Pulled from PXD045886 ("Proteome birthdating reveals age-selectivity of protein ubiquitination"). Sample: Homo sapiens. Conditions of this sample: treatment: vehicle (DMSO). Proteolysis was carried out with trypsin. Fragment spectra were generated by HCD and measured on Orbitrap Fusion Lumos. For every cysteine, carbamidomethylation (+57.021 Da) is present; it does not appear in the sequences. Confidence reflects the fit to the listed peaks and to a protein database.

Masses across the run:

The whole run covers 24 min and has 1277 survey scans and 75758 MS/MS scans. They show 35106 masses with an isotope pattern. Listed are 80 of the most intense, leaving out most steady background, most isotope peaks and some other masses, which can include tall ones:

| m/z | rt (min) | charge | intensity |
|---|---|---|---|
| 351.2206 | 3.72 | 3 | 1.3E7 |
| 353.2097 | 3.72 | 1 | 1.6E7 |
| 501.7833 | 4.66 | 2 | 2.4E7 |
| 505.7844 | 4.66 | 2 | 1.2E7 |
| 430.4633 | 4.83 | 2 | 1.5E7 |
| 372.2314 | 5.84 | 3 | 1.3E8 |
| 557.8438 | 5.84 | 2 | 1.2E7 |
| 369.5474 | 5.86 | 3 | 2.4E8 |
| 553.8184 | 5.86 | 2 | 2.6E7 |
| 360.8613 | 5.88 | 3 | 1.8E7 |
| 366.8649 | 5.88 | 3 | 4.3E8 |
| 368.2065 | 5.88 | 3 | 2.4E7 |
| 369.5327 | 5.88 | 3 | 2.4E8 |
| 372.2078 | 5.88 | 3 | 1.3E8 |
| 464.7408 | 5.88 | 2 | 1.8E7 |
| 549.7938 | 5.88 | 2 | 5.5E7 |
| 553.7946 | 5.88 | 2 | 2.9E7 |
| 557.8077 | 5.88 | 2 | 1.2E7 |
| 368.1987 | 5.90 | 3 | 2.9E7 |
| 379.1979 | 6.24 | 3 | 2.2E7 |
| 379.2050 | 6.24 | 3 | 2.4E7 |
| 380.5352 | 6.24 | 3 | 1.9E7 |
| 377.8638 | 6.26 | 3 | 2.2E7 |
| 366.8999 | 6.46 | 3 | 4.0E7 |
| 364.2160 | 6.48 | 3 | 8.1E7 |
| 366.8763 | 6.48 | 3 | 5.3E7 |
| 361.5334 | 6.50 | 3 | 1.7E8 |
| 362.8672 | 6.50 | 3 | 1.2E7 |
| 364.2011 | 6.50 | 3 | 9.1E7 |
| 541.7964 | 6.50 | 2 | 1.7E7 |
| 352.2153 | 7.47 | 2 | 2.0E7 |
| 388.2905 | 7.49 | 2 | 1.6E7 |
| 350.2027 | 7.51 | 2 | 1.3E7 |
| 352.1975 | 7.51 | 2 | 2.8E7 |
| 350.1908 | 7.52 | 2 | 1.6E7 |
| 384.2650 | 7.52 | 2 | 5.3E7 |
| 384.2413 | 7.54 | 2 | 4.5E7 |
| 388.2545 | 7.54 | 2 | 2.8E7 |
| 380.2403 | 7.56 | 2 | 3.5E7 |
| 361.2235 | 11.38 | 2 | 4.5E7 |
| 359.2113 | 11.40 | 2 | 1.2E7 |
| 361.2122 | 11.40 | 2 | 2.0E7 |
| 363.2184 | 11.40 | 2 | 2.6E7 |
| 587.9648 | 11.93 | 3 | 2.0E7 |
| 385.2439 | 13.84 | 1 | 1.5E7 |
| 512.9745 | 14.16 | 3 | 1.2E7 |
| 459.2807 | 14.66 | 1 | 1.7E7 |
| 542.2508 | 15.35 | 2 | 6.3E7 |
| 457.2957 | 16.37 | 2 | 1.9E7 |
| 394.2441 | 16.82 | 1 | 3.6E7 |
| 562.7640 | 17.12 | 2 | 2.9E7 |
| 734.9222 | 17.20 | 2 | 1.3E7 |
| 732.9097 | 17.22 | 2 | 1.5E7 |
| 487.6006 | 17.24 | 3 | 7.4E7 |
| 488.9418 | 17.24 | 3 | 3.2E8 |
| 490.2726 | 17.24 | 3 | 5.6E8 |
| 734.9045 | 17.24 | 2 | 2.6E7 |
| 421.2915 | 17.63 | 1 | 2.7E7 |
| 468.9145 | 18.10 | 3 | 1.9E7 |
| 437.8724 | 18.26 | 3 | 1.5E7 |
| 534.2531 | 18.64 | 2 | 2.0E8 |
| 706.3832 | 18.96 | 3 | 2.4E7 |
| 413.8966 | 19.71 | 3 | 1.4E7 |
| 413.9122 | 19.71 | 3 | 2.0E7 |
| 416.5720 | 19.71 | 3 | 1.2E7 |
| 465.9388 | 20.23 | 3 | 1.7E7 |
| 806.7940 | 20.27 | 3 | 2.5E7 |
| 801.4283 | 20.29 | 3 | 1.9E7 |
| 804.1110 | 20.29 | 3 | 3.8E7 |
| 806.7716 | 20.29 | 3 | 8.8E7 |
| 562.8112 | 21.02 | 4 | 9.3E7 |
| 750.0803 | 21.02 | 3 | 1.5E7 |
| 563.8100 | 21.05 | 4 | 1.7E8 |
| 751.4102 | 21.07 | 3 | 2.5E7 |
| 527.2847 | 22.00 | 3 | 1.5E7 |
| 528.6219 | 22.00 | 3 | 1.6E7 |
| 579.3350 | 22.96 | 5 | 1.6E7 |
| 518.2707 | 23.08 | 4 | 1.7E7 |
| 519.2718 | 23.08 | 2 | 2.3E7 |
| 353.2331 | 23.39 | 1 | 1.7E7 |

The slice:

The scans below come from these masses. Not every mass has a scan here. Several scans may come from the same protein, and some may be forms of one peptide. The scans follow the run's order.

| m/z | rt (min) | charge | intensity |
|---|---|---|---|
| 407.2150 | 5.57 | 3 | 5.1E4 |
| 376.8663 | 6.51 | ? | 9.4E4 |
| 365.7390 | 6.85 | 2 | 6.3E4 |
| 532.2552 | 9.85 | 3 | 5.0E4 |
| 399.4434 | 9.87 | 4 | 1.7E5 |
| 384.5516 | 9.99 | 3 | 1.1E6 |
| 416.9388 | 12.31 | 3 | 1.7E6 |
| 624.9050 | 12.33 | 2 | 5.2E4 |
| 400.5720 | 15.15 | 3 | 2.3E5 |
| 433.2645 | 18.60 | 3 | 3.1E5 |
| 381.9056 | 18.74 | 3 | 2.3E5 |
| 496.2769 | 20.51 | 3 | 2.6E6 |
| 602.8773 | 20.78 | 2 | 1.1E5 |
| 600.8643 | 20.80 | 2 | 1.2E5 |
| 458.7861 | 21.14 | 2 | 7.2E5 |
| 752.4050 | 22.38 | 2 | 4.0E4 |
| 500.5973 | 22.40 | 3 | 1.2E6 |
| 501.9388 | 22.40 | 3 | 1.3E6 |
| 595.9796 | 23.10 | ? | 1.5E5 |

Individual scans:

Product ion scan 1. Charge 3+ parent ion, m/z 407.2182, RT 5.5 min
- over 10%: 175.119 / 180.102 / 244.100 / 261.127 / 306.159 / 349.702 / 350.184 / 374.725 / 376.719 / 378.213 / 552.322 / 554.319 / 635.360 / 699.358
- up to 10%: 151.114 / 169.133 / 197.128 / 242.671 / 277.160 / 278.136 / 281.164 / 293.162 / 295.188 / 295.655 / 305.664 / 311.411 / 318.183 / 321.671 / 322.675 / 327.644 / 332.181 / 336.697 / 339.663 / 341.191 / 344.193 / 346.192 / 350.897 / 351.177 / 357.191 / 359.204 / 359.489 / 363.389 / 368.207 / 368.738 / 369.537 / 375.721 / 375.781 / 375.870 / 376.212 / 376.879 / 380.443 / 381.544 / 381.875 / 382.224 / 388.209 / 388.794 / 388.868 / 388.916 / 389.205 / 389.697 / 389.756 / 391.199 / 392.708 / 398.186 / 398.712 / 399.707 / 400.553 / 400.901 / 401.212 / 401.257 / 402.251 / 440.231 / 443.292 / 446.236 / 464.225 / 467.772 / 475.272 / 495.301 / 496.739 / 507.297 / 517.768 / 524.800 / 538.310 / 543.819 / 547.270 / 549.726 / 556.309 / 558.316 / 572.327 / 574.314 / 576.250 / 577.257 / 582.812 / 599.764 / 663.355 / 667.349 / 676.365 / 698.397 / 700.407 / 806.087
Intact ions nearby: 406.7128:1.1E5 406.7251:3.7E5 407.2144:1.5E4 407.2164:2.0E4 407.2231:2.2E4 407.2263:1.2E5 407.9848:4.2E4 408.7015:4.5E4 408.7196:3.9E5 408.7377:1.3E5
Suggested sequence: unassigned

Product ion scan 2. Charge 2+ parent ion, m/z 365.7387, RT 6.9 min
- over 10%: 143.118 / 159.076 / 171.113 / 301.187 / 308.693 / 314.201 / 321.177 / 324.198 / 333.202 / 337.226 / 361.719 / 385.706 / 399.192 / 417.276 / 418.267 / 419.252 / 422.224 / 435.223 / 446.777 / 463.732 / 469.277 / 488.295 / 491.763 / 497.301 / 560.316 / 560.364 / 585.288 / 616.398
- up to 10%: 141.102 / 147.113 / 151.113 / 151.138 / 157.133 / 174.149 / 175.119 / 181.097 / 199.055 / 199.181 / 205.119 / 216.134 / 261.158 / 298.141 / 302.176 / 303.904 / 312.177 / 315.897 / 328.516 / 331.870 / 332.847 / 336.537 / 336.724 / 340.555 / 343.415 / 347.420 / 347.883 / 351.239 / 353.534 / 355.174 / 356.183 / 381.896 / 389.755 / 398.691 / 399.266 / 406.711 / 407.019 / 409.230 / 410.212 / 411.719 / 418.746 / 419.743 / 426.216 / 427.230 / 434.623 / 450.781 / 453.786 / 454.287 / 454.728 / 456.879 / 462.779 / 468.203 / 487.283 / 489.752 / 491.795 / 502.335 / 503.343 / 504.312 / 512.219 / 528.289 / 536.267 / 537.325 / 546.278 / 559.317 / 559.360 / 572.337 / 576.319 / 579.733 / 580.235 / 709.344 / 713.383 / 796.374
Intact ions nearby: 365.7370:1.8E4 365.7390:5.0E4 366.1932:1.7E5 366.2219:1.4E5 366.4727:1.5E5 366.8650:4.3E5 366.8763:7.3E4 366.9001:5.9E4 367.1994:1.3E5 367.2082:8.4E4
Suggested sequence: unknown

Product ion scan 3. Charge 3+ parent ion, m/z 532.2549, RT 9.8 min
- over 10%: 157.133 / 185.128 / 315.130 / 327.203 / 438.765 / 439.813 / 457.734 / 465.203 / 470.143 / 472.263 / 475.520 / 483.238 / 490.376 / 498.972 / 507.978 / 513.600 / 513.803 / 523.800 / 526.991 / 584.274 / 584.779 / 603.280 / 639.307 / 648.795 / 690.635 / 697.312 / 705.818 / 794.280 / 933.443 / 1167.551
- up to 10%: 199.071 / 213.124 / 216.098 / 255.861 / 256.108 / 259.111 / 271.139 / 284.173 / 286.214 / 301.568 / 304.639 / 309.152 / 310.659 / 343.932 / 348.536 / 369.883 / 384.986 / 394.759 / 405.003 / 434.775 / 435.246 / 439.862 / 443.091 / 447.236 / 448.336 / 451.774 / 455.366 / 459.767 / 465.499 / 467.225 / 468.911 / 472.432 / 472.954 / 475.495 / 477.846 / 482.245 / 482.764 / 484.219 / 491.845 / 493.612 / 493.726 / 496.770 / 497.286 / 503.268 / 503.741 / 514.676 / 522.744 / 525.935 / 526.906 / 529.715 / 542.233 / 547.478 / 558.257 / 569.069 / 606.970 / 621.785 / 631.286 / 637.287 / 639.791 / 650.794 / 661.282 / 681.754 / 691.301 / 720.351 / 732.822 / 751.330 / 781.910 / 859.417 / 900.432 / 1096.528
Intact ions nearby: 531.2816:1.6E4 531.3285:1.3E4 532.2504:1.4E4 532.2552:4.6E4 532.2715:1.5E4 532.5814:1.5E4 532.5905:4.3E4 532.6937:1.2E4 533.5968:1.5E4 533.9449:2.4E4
Suggested sequence: AINEAYK(gg)EDYHK
ID confidence: 99%
Other contenders: none in contention
Peak annotations:
157.133 → a2
185.128 → b2
284.173 → y2
315.130 → int NEA
447.236 → y3
467.225 → y6^2
584.274 → y8^2
584.779 → y8^2 iso1
639.791 → y9-H2O^2
648.795 → y9^2
691.301 → y5
697.312 → y10-NH3^2
705.818 → y10^2
933.443 → y6
1167.551 → y8

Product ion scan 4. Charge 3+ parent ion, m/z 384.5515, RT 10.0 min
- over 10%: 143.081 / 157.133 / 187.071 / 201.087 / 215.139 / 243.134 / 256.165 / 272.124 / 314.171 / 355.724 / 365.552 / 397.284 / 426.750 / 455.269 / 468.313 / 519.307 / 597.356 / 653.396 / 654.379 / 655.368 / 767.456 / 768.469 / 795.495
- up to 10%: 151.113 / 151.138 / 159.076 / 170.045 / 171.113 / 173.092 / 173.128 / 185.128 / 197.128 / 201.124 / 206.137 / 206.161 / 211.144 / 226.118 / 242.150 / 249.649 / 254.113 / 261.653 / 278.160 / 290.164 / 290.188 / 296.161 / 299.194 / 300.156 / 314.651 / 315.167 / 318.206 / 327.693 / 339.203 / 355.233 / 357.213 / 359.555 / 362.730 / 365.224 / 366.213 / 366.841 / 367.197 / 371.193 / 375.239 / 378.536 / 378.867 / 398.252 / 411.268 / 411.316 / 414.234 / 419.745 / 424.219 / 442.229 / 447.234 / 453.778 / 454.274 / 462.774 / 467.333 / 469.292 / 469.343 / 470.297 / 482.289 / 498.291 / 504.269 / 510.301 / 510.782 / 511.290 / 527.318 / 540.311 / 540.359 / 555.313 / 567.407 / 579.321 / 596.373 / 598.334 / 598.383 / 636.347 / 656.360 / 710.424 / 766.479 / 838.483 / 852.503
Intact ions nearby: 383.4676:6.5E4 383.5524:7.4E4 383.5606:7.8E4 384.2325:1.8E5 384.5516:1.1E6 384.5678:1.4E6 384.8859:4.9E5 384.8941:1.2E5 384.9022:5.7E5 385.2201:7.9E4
Suggested sequence: not identified

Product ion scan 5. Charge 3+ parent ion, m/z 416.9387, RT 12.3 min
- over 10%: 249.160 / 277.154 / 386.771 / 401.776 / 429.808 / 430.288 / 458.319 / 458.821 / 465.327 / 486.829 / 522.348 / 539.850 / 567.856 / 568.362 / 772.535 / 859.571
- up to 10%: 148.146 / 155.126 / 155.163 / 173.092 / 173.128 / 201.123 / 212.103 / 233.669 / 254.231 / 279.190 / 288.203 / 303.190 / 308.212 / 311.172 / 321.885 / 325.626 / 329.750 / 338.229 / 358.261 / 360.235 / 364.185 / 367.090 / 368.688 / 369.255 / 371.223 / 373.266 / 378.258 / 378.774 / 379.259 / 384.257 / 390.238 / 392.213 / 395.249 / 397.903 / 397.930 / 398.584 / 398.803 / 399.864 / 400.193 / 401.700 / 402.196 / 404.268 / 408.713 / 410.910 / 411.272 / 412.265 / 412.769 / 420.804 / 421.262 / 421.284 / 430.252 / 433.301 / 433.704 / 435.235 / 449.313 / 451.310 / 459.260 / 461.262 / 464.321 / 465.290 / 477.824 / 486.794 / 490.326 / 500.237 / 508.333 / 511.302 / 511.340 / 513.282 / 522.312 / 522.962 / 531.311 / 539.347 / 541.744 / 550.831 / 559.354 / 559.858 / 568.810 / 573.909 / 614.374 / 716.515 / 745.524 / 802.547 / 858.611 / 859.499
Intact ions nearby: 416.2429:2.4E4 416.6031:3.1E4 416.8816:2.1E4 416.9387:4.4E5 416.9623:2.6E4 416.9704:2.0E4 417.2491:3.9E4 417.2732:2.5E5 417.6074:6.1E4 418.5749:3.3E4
Suggested sequence: no peptide assigned

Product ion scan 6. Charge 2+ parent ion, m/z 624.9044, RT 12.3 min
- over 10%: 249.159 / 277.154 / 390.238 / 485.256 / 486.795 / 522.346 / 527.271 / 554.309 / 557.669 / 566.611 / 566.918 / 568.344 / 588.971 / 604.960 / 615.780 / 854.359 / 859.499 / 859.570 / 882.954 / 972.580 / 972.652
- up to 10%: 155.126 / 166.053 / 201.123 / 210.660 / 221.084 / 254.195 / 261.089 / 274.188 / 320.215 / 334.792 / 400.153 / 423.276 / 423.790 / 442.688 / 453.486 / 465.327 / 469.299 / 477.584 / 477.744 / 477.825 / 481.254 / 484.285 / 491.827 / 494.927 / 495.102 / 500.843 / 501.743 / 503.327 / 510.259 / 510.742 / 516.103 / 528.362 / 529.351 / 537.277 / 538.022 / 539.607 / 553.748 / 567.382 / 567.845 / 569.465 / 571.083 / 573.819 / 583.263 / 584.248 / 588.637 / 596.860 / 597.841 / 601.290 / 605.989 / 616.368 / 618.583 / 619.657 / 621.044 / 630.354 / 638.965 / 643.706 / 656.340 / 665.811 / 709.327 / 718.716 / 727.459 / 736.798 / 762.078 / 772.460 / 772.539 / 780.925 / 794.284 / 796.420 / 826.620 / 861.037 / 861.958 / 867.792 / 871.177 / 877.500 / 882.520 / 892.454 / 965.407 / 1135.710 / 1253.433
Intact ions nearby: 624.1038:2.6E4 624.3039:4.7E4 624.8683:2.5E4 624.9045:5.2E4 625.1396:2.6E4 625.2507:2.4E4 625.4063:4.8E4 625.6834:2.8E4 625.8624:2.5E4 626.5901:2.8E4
Suggested sequence: no reliable match

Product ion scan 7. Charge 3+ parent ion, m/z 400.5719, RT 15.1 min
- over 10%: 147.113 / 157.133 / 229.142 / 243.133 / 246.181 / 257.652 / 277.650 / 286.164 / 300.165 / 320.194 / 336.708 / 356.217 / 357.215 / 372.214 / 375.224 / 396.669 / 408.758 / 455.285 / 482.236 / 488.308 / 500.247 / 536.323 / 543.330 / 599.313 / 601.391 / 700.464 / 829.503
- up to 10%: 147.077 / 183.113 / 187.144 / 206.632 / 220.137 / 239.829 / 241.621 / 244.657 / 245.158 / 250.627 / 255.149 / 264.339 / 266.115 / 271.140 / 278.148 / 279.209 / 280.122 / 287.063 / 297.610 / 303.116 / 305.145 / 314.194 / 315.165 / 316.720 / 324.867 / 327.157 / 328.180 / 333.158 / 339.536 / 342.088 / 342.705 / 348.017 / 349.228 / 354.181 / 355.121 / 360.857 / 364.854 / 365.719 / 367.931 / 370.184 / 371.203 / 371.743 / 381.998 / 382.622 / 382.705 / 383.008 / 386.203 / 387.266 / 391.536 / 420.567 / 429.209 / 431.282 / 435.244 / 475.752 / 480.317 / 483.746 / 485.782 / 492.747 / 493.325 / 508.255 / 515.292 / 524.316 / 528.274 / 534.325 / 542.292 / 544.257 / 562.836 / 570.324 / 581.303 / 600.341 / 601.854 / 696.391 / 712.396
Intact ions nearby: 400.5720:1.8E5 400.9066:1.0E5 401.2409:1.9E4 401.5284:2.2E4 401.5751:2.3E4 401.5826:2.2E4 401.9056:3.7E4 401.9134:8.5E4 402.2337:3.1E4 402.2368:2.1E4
Suggested sequence: AGK(gg)EVLLEVK
ID confidence: 99%
Other contenders: none in contention
Peak annotations:
147.113 → y1
241.621 → b4-H2O^2
244.657 → y4^2
246.181 → y2
250.627 → b4^2
300.165 → b5^2
354.181 → b3-NH3
356.217 → int LLE
357.215 → y3-H2O
371.203 → b3
375.224 → y3
429.209 → int GK(gg)E
455.285 → int EVLL
482.236 → b4-H2O
488.308 → y4
500.247 → b4
528.274 → int GK(gg)EV
536.323 → y8^2
581.303 → b5-H2O
599.313 → b5
601.391 → y5
700.464 → y6
712.396 → b6
829.503 → y7

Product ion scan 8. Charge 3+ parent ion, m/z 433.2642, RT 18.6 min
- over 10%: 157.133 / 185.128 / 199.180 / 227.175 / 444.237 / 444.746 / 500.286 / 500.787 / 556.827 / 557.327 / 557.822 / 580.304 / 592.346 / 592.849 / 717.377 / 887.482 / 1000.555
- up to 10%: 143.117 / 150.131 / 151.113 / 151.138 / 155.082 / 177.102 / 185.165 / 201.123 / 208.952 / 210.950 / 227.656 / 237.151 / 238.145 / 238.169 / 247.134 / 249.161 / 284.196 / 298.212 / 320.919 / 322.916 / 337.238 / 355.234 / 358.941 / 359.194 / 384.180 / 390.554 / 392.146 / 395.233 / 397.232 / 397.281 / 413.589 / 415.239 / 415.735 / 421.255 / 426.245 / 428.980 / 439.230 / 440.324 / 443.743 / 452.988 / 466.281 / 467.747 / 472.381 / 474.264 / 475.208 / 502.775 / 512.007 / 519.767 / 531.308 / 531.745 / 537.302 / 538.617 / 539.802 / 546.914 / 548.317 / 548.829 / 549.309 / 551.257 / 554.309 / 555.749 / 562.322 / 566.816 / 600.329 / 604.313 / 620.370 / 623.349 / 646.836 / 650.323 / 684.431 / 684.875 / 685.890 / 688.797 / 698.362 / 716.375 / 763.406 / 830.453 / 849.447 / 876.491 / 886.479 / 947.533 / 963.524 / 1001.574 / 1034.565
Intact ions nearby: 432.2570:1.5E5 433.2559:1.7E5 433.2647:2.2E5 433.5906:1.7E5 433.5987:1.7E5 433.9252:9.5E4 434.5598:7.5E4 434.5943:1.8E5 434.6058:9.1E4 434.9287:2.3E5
Suggested sequence: LAILGIHNEVSK(+4)
ID confidence: 99%
Other contenders: none in contention
Peak annotations:
151.138 → y1
157.133 → a2
185.128 → b2
199.180 → int IL-CO
227.175 → int IL
238.169 → y2
284.196 → int ILG
298.212 → b3
337.238 → y3
355.234 → int AILG
359.194 → y6^2
397.281 → int ILGI
415.735 → y7^2
421.255 → int LGIH
466.281 → y4
500.787 → y9^2
548.317 → y10-H2O^2
557.327 → y10^2
592.849 → y11^2
717.377 → y6
830.453 → y7
887.482 → y8
1000.555 → y9

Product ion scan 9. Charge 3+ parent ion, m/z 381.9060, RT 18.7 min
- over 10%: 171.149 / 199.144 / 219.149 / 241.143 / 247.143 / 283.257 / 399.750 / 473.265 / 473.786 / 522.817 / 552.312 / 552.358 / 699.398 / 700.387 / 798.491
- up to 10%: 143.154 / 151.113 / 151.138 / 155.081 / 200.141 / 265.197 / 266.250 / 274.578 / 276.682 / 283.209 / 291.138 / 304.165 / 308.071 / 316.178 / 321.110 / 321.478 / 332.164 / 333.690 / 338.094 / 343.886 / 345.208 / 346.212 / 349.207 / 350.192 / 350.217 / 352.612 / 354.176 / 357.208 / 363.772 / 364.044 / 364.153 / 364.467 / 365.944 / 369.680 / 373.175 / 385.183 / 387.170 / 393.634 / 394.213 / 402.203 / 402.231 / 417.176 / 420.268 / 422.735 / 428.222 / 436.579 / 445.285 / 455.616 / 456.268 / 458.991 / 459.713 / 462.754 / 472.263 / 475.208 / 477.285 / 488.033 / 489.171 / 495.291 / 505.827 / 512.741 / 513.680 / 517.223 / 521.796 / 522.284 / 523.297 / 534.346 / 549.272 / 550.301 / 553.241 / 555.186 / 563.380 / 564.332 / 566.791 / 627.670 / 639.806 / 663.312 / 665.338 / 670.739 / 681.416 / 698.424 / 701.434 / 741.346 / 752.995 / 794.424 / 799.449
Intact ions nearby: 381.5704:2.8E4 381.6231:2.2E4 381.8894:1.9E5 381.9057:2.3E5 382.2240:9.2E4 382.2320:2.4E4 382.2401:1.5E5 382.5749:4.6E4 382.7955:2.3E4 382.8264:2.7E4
Suggested sequence: VVFVFGPDK(+4)K(+4)
ID confidence: 99%
Other contenders: none in contention
Peak annotations:
151.138 → y1
171.149 → a2
199.144 → b2
276.682 → y5^2
283.257 → y2
304.165 → int VFG
345.208 → int PDK(+4)
346.212 → b3
350.217 → y6^2
394.213 → int FVF
399.750 → y7^2
402.231 → int GPDK(+4)
417.176 → int FGPD
522.817 → y9^2
534.346 → y5-H2O
552.358 → y5
681.416 → y6-H2O
798.491 → y7

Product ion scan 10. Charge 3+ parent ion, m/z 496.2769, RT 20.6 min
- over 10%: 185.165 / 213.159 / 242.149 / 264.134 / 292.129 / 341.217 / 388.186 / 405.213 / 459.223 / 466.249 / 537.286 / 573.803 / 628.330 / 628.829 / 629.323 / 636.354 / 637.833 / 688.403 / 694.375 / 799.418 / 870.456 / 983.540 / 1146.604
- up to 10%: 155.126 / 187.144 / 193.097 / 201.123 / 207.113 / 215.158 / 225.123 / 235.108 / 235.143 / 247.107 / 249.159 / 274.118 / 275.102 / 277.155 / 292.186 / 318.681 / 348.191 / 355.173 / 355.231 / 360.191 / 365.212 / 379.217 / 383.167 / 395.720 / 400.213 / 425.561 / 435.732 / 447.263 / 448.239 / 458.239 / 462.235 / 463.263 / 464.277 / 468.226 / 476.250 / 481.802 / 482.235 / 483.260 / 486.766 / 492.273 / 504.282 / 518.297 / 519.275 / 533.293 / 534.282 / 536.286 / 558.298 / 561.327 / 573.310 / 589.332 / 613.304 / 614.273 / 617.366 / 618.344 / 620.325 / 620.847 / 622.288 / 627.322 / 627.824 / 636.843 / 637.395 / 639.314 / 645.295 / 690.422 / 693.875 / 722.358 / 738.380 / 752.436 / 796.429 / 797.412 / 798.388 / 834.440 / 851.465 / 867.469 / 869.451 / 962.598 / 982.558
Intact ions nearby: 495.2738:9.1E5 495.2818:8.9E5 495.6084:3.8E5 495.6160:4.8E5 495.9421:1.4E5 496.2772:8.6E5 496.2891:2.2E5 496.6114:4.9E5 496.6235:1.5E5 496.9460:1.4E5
Suggested sequence: no peptide assigned

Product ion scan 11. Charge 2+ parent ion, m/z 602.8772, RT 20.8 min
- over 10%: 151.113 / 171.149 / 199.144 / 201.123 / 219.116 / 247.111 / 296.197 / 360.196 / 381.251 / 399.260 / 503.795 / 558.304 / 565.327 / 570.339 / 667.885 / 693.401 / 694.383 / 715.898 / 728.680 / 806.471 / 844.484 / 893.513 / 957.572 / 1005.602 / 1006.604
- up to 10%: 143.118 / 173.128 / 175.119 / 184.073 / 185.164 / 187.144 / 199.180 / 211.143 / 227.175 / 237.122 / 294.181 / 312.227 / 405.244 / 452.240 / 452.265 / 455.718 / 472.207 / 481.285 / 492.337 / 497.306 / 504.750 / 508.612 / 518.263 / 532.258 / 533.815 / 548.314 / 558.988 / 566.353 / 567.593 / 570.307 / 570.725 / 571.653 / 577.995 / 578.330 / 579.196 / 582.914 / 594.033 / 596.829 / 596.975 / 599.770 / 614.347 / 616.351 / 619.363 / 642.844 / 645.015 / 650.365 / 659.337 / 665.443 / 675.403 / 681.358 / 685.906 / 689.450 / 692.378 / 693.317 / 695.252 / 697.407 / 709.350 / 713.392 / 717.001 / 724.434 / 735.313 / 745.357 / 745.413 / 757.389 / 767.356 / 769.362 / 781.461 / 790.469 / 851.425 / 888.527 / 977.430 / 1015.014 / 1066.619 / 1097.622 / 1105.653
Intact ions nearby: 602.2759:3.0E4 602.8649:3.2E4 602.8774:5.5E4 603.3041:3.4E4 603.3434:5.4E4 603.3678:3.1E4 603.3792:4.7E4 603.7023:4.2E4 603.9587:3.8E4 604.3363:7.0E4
Suggested sequence: VVISLQLTAEK(+4)
ID confidence: 98%
Other contenders: none in contention
Peak annotations:
171.149 → a2
199.144 → b2
312.227 → b3
381.251 → b4-H2O
399.260 → b4
452.265 → y4
693.401 → y6
893.513 → y8
1006.604 → y9

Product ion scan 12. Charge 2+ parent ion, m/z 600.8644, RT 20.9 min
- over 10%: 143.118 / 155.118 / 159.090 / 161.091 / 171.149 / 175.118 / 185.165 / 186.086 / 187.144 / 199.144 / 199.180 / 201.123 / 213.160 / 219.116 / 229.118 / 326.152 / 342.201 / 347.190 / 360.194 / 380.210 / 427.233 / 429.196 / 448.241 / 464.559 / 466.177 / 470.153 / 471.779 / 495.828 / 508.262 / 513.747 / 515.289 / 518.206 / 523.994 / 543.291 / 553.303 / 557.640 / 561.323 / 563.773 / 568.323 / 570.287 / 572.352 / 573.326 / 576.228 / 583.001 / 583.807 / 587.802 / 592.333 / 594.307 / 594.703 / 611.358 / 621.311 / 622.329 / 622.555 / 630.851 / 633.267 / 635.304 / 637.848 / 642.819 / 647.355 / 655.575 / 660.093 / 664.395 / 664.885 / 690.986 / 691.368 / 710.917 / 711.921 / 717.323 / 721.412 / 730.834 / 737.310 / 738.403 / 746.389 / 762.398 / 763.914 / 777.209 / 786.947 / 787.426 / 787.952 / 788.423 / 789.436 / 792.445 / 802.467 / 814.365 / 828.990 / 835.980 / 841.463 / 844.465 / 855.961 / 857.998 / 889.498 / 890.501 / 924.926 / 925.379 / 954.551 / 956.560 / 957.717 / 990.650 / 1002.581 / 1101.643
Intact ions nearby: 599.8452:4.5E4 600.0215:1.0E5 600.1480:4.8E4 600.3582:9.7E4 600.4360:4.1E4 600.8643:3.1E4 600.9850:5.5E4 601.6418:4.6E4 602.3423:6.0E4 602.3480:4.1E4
Relative to scan 11, the neutral mass is about 4.03 Da lighter. Recurring here: scan 11's b2. Moved by the same mass: that scan's y4 to 448.241, y8 to 889.498, y9 to 1002.581.
Suggested sequence: VVISLQLTAEK
ID confidence: 99%
Other contenders: none in contention
Peak annotations:
171.149 → a2
199.144 → b2
347.190 → y3
448.241 → y4
561.323 → y5
802.467 → y7
889.498 → y8
1002.581 → y9
1101.643 → y10

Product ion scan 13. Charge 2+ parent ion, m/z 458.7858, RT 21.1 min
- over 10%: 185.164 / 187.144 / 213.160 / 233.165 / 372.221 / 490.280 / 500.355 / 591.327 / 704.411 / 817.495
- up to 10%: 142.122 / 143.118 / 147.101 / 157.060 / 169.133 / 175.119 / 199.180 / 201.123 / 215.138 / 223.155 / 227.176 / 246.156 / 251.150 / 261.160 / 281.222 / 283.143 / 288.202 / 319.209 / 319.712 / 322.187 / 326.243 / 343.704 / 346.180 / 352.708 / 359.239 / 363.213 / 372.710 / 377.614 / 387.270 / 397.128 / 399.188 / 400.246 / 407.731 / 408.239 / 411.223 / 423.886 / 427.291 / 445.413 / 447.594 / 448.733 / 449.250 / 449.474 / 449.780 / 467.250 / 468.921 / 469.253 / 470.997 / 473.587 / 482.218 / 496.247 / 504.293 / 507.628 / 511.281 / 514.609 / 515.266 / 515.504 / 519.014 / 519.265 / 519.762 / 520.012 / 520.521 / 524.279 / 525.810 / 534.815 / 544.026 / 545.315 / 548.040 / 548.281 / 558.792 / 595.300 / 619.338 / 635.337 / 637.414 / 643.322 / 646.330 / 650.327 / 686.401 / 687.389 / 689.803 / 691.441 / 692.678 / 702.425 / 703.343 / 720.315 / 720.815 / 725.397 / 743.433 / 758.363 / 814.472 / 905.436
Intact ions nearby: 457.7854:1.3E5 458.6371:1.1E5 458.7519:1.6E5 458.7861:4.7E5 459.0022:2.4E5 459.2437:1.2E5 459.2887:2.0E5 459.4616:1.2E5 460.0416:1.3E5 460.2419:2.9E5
Suggested sequence: VLLTMIAR
ID confidence: 99%
Other contenders: none in contention
Peak annotations:
175.119 → y1
185.164 → a2
187.144 → int LT-CO
199.180 → int LL-CO
213.160 → b2
215.138 → int LT
227.176 → int LL
246.156 → y2
326.243 → b3
343.704 → y6-H2O^2
346.180 → int LTM
352.708 → y6^2
359.239 → y3
400.246 → y7-H2O^2
427.291 → b4
449.780 → precursor-H2O^2
490.280 → y4
591.327 → y5
686.401 → y6-H2O
687.389 → y6-NH3
704.411 → y6
817.495 → y7
Probably co-isolated: IHACLYFIAPTGHSLK, charge 4, m/z 457.75; its peaks: b2 251.150, b3 322.187, b4 482.218, b5 595.300, b6 758.363, b7 905.436

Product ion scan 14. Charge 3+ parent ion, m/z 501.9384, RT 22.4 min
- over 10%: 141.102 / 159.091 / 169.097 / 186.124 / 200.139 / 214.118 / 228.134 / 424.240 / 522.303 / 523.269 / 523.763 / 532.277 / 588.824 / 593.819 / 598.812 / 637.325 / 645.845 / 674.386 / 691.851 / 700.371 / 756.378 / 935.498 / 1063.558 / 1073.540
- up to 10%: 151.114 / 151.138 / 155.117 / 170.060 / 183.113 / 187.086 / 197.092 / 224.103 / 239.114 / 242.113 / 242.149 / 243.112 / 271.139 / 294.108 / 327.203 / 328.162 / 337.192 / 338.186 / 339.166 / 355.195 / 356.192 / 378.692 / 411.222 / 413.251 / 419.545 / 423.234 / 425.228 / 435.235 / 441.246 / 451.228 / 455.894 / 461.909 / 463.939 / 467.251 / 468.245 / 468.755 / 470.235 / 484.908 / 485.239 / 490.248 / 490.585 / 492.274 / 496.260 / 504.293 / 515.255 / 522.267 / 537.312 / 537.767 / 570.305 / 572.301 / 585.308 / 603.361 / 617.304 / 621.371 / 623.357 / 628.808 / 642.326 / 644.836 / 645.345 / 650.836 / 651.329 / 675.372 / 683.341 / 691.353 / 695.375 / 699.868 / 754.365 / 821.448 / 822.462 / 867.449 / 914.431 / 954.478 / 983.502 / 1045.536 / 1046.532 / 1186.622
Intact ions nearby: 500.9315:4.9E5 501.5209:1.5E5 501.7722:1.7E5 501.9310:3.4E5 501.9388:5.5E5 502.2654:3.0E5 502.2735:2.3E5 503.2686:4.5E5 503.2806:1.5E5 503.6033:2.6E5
Suggested sequence: NVNIQNFHISWK(+4)
ID confidence: 99%
Other contenders: none in contention
Peak annotations:
151.138 → y1
159.091 → Imm-W
186.124 → a2
197.092 → b2-NH3
200.139 → int NI-CO
214.118 → b2
228.134 → int NI
242.149 → int IQ
327.203 → int VNI
328.162 → b3
356.192 → int NIQ
413.251 → a4
423.234 → b4-H2O
424.240 → y3
441.246 → b4
468.245 → y7^2
470.235 → int NIQN
496.260 → precursor-NH3^3
523.269 → y8-H2O^2
523.763 → y8-NH3^2
532.277 → y8^2
588.824 → y9^2
637.325 → y10-NH3^2
645.845 → y10^2
674.386 → y5
683.341 → b6
695.375 → y11^2
821.448 → y6
935.498 → y7
1045.536 → y8-H2O
1046.532 → y8-NH3
1063.558 → y8

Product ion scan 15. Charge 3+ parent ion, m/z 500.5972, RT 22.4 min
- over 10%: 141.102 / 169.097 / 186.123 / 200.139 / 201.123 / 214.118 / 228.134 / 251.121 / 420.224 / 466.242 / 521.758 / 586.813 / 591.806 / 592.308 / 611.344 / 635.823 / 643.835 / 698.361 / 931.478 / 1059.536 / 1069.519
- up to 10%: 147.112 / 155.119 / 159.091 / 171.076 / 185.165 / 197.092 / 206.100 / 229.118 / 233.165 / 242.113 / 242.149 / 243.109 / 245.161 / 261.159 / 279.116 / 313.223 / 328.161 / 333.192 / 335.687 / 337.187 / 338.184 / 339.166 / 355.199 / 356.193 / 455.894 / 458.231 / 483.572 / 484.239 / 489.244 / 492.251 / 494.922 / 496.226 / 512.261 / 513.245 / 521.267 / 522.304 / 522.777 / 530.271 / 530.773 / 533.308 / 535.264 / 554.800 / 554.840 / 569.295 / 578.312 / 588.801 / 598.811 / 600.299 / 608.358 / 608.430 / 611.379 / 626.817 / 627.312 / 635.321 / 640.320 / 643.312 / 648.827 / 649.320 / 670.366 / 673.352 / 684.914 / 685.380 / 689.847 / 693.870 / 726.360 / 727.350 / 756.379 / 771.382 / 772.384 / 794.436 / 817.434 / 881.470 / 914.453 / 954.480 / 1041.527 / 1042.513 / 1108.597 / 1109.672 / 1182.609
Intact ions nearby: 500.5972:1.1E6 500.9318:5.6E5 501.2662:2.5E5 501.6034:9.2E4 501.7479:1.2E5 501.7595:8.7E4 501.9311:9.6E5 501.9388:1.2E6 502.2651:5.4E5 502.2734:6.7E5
Against scan 14, the neutral mass is about 4.02 Da lighter. Shared peaks include scan 14's b2 and b3. Moved by the same mass: that scan's y1 to 147.112, y3 to 420.224, y5 to 670.366, y6 to 817.434, y7 to 931.478.
Suggested sequence: NVNIQNFHISWK
ID confidence: 99%
Other contenders: none in contention
Peak annotations:
147.112 → y1
159.091 → Imm-W
186.123 → a2
197.092 → b2-NH3
200.139 → int NI-CO
201.123 → int IS
214.118 → b2
228.134 → int NI
242.149 → int IQ
243.109 → int QN
328.161 → b3
333.192 → y2
335.687 → y5^2
338.184 → int HIS
356.193 → int NIQ
420.224 → y3
466.242 → y7^2
484.239 → b8^2
494.922 → precursor-NH3^3
512.261 → int NFHI
521.267 → y8-H2O^2
521.758 → y8-NH3^2
530.271 → y8^2
533.308 → y4
586.813 → y9^2
635.321 → y10-NH3^2
643.835 → y10^2
670.366 → y5
817.434 → y6
914.453 → y7-NH3
931.478 → y7
1041.527 → y8-H2O
1042.513 → y8-NH3
1059.536 → y8

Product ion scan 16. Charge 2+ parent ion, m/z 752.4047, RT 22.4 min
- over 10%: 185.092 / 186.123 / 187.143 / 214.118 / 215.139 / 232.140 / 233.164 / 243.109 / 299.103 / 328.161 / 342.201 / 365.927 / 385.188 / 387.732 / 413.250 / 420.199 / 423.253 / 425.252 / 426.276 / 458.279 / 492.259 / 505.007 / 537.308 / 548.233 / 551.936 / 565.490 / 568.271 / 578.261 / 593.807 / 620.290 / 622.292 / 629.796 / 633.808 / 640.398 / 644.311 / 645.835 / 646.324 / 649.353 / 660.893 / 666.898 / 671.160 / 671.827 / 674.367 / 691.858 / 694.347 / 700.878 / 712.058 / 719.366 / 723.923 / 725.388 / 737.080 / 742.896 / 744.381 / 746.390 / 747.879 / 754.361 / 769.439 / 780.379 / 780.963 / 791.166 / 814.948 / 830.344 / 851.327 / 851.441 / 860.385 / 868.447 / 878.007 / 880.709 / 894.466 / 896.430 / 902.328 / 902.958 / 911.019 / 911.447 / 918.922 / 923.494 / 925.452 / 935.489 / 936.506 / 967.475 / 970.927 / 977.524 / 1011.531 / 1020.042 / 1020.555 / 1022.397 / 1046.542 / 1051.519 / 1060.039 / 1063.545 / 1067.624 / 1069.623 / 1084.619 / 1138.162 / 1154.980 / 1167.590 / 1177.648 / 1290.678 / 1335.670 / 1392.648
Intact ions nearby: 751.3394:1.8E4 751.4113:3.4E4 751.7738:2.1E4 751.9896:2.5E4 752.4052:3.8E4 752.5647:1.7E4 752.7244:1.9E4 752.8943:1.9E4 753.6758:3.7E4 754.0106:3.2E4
The same neutral mass as scan 14, at another charge and at about the same time. The peaks in common include scan 14's b2, b3, y7 and y8.
Suggested sequence: NVNIQNFHISWK(+4)
ID confidence: 95%
Other contenders: none in contention
Peak annotations:
186.123 → a2
214.118 → b2
328.161 → b3
935.489 → y7
967.475 → b8
1046.542 → y8-NH3
1063.545 → y8
1167.590 → b10
1290.678 → y10
1335.670 → b11-H2O

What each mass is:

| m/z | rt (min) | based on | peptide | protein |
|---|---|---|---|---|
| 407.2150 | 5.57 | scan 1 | unassigned | - |
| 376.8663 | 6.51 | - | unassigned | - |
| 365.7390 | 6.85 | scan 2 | unassigned | - |
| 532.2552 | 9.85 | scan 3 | AINEAYK(gg)EDYHK | ANXA6 |
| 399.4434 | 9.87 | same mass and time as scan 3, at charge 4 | AINEAYK(gg)EDYHK | ANXA6 |
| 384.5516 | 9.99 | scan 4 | unassigned | - |
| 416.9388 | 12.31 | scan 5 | unassigned | - |
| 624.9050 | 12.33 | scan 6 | unassigned | - |
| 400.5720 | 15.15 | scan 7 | AGK(gg)EVLLEVK | SNTB2 (or a close relative) |
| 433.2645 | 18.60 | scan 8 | LAILGIHNEVSK(+4) | ACTN1 |
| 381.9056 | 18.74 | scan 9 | VVFVFGPDK(+4)K(+4) | PRDX6 |
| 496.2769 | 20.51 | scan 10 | unassigned | - |
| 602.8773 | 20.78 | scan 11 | VVISLQLTAEK(+4) | PRDX6 |
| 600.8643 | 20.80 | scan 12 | VVISLQLTAEK | PRDX6 |
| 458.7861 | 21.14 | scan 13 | VLLTMIAR | SEC22B |
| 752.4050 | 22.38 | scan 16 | NVNIQNFHISWK(+4) | ACTN1 |
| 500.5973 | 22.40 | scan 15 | NVNIQNFHISWK | ACTN1 |
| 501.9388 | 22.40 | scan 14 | NVNIQNFHISWK(+4) | ACTN1 |
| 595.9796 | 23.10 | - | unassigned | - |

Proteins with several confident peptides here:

- Scans 8, 14, 15 and 16: 2 peptides of Alpha-actinin-1 (ACTN1, P12814). These scans cover residues 163-174 and 566-577 of its 892 residues.
- Scans 9, 11 and 12: 2 peptides of Peroxiredoxin-6 (PRDX6, P30041). These scans cover residues 133-142 and 163-173 of its 224 residues.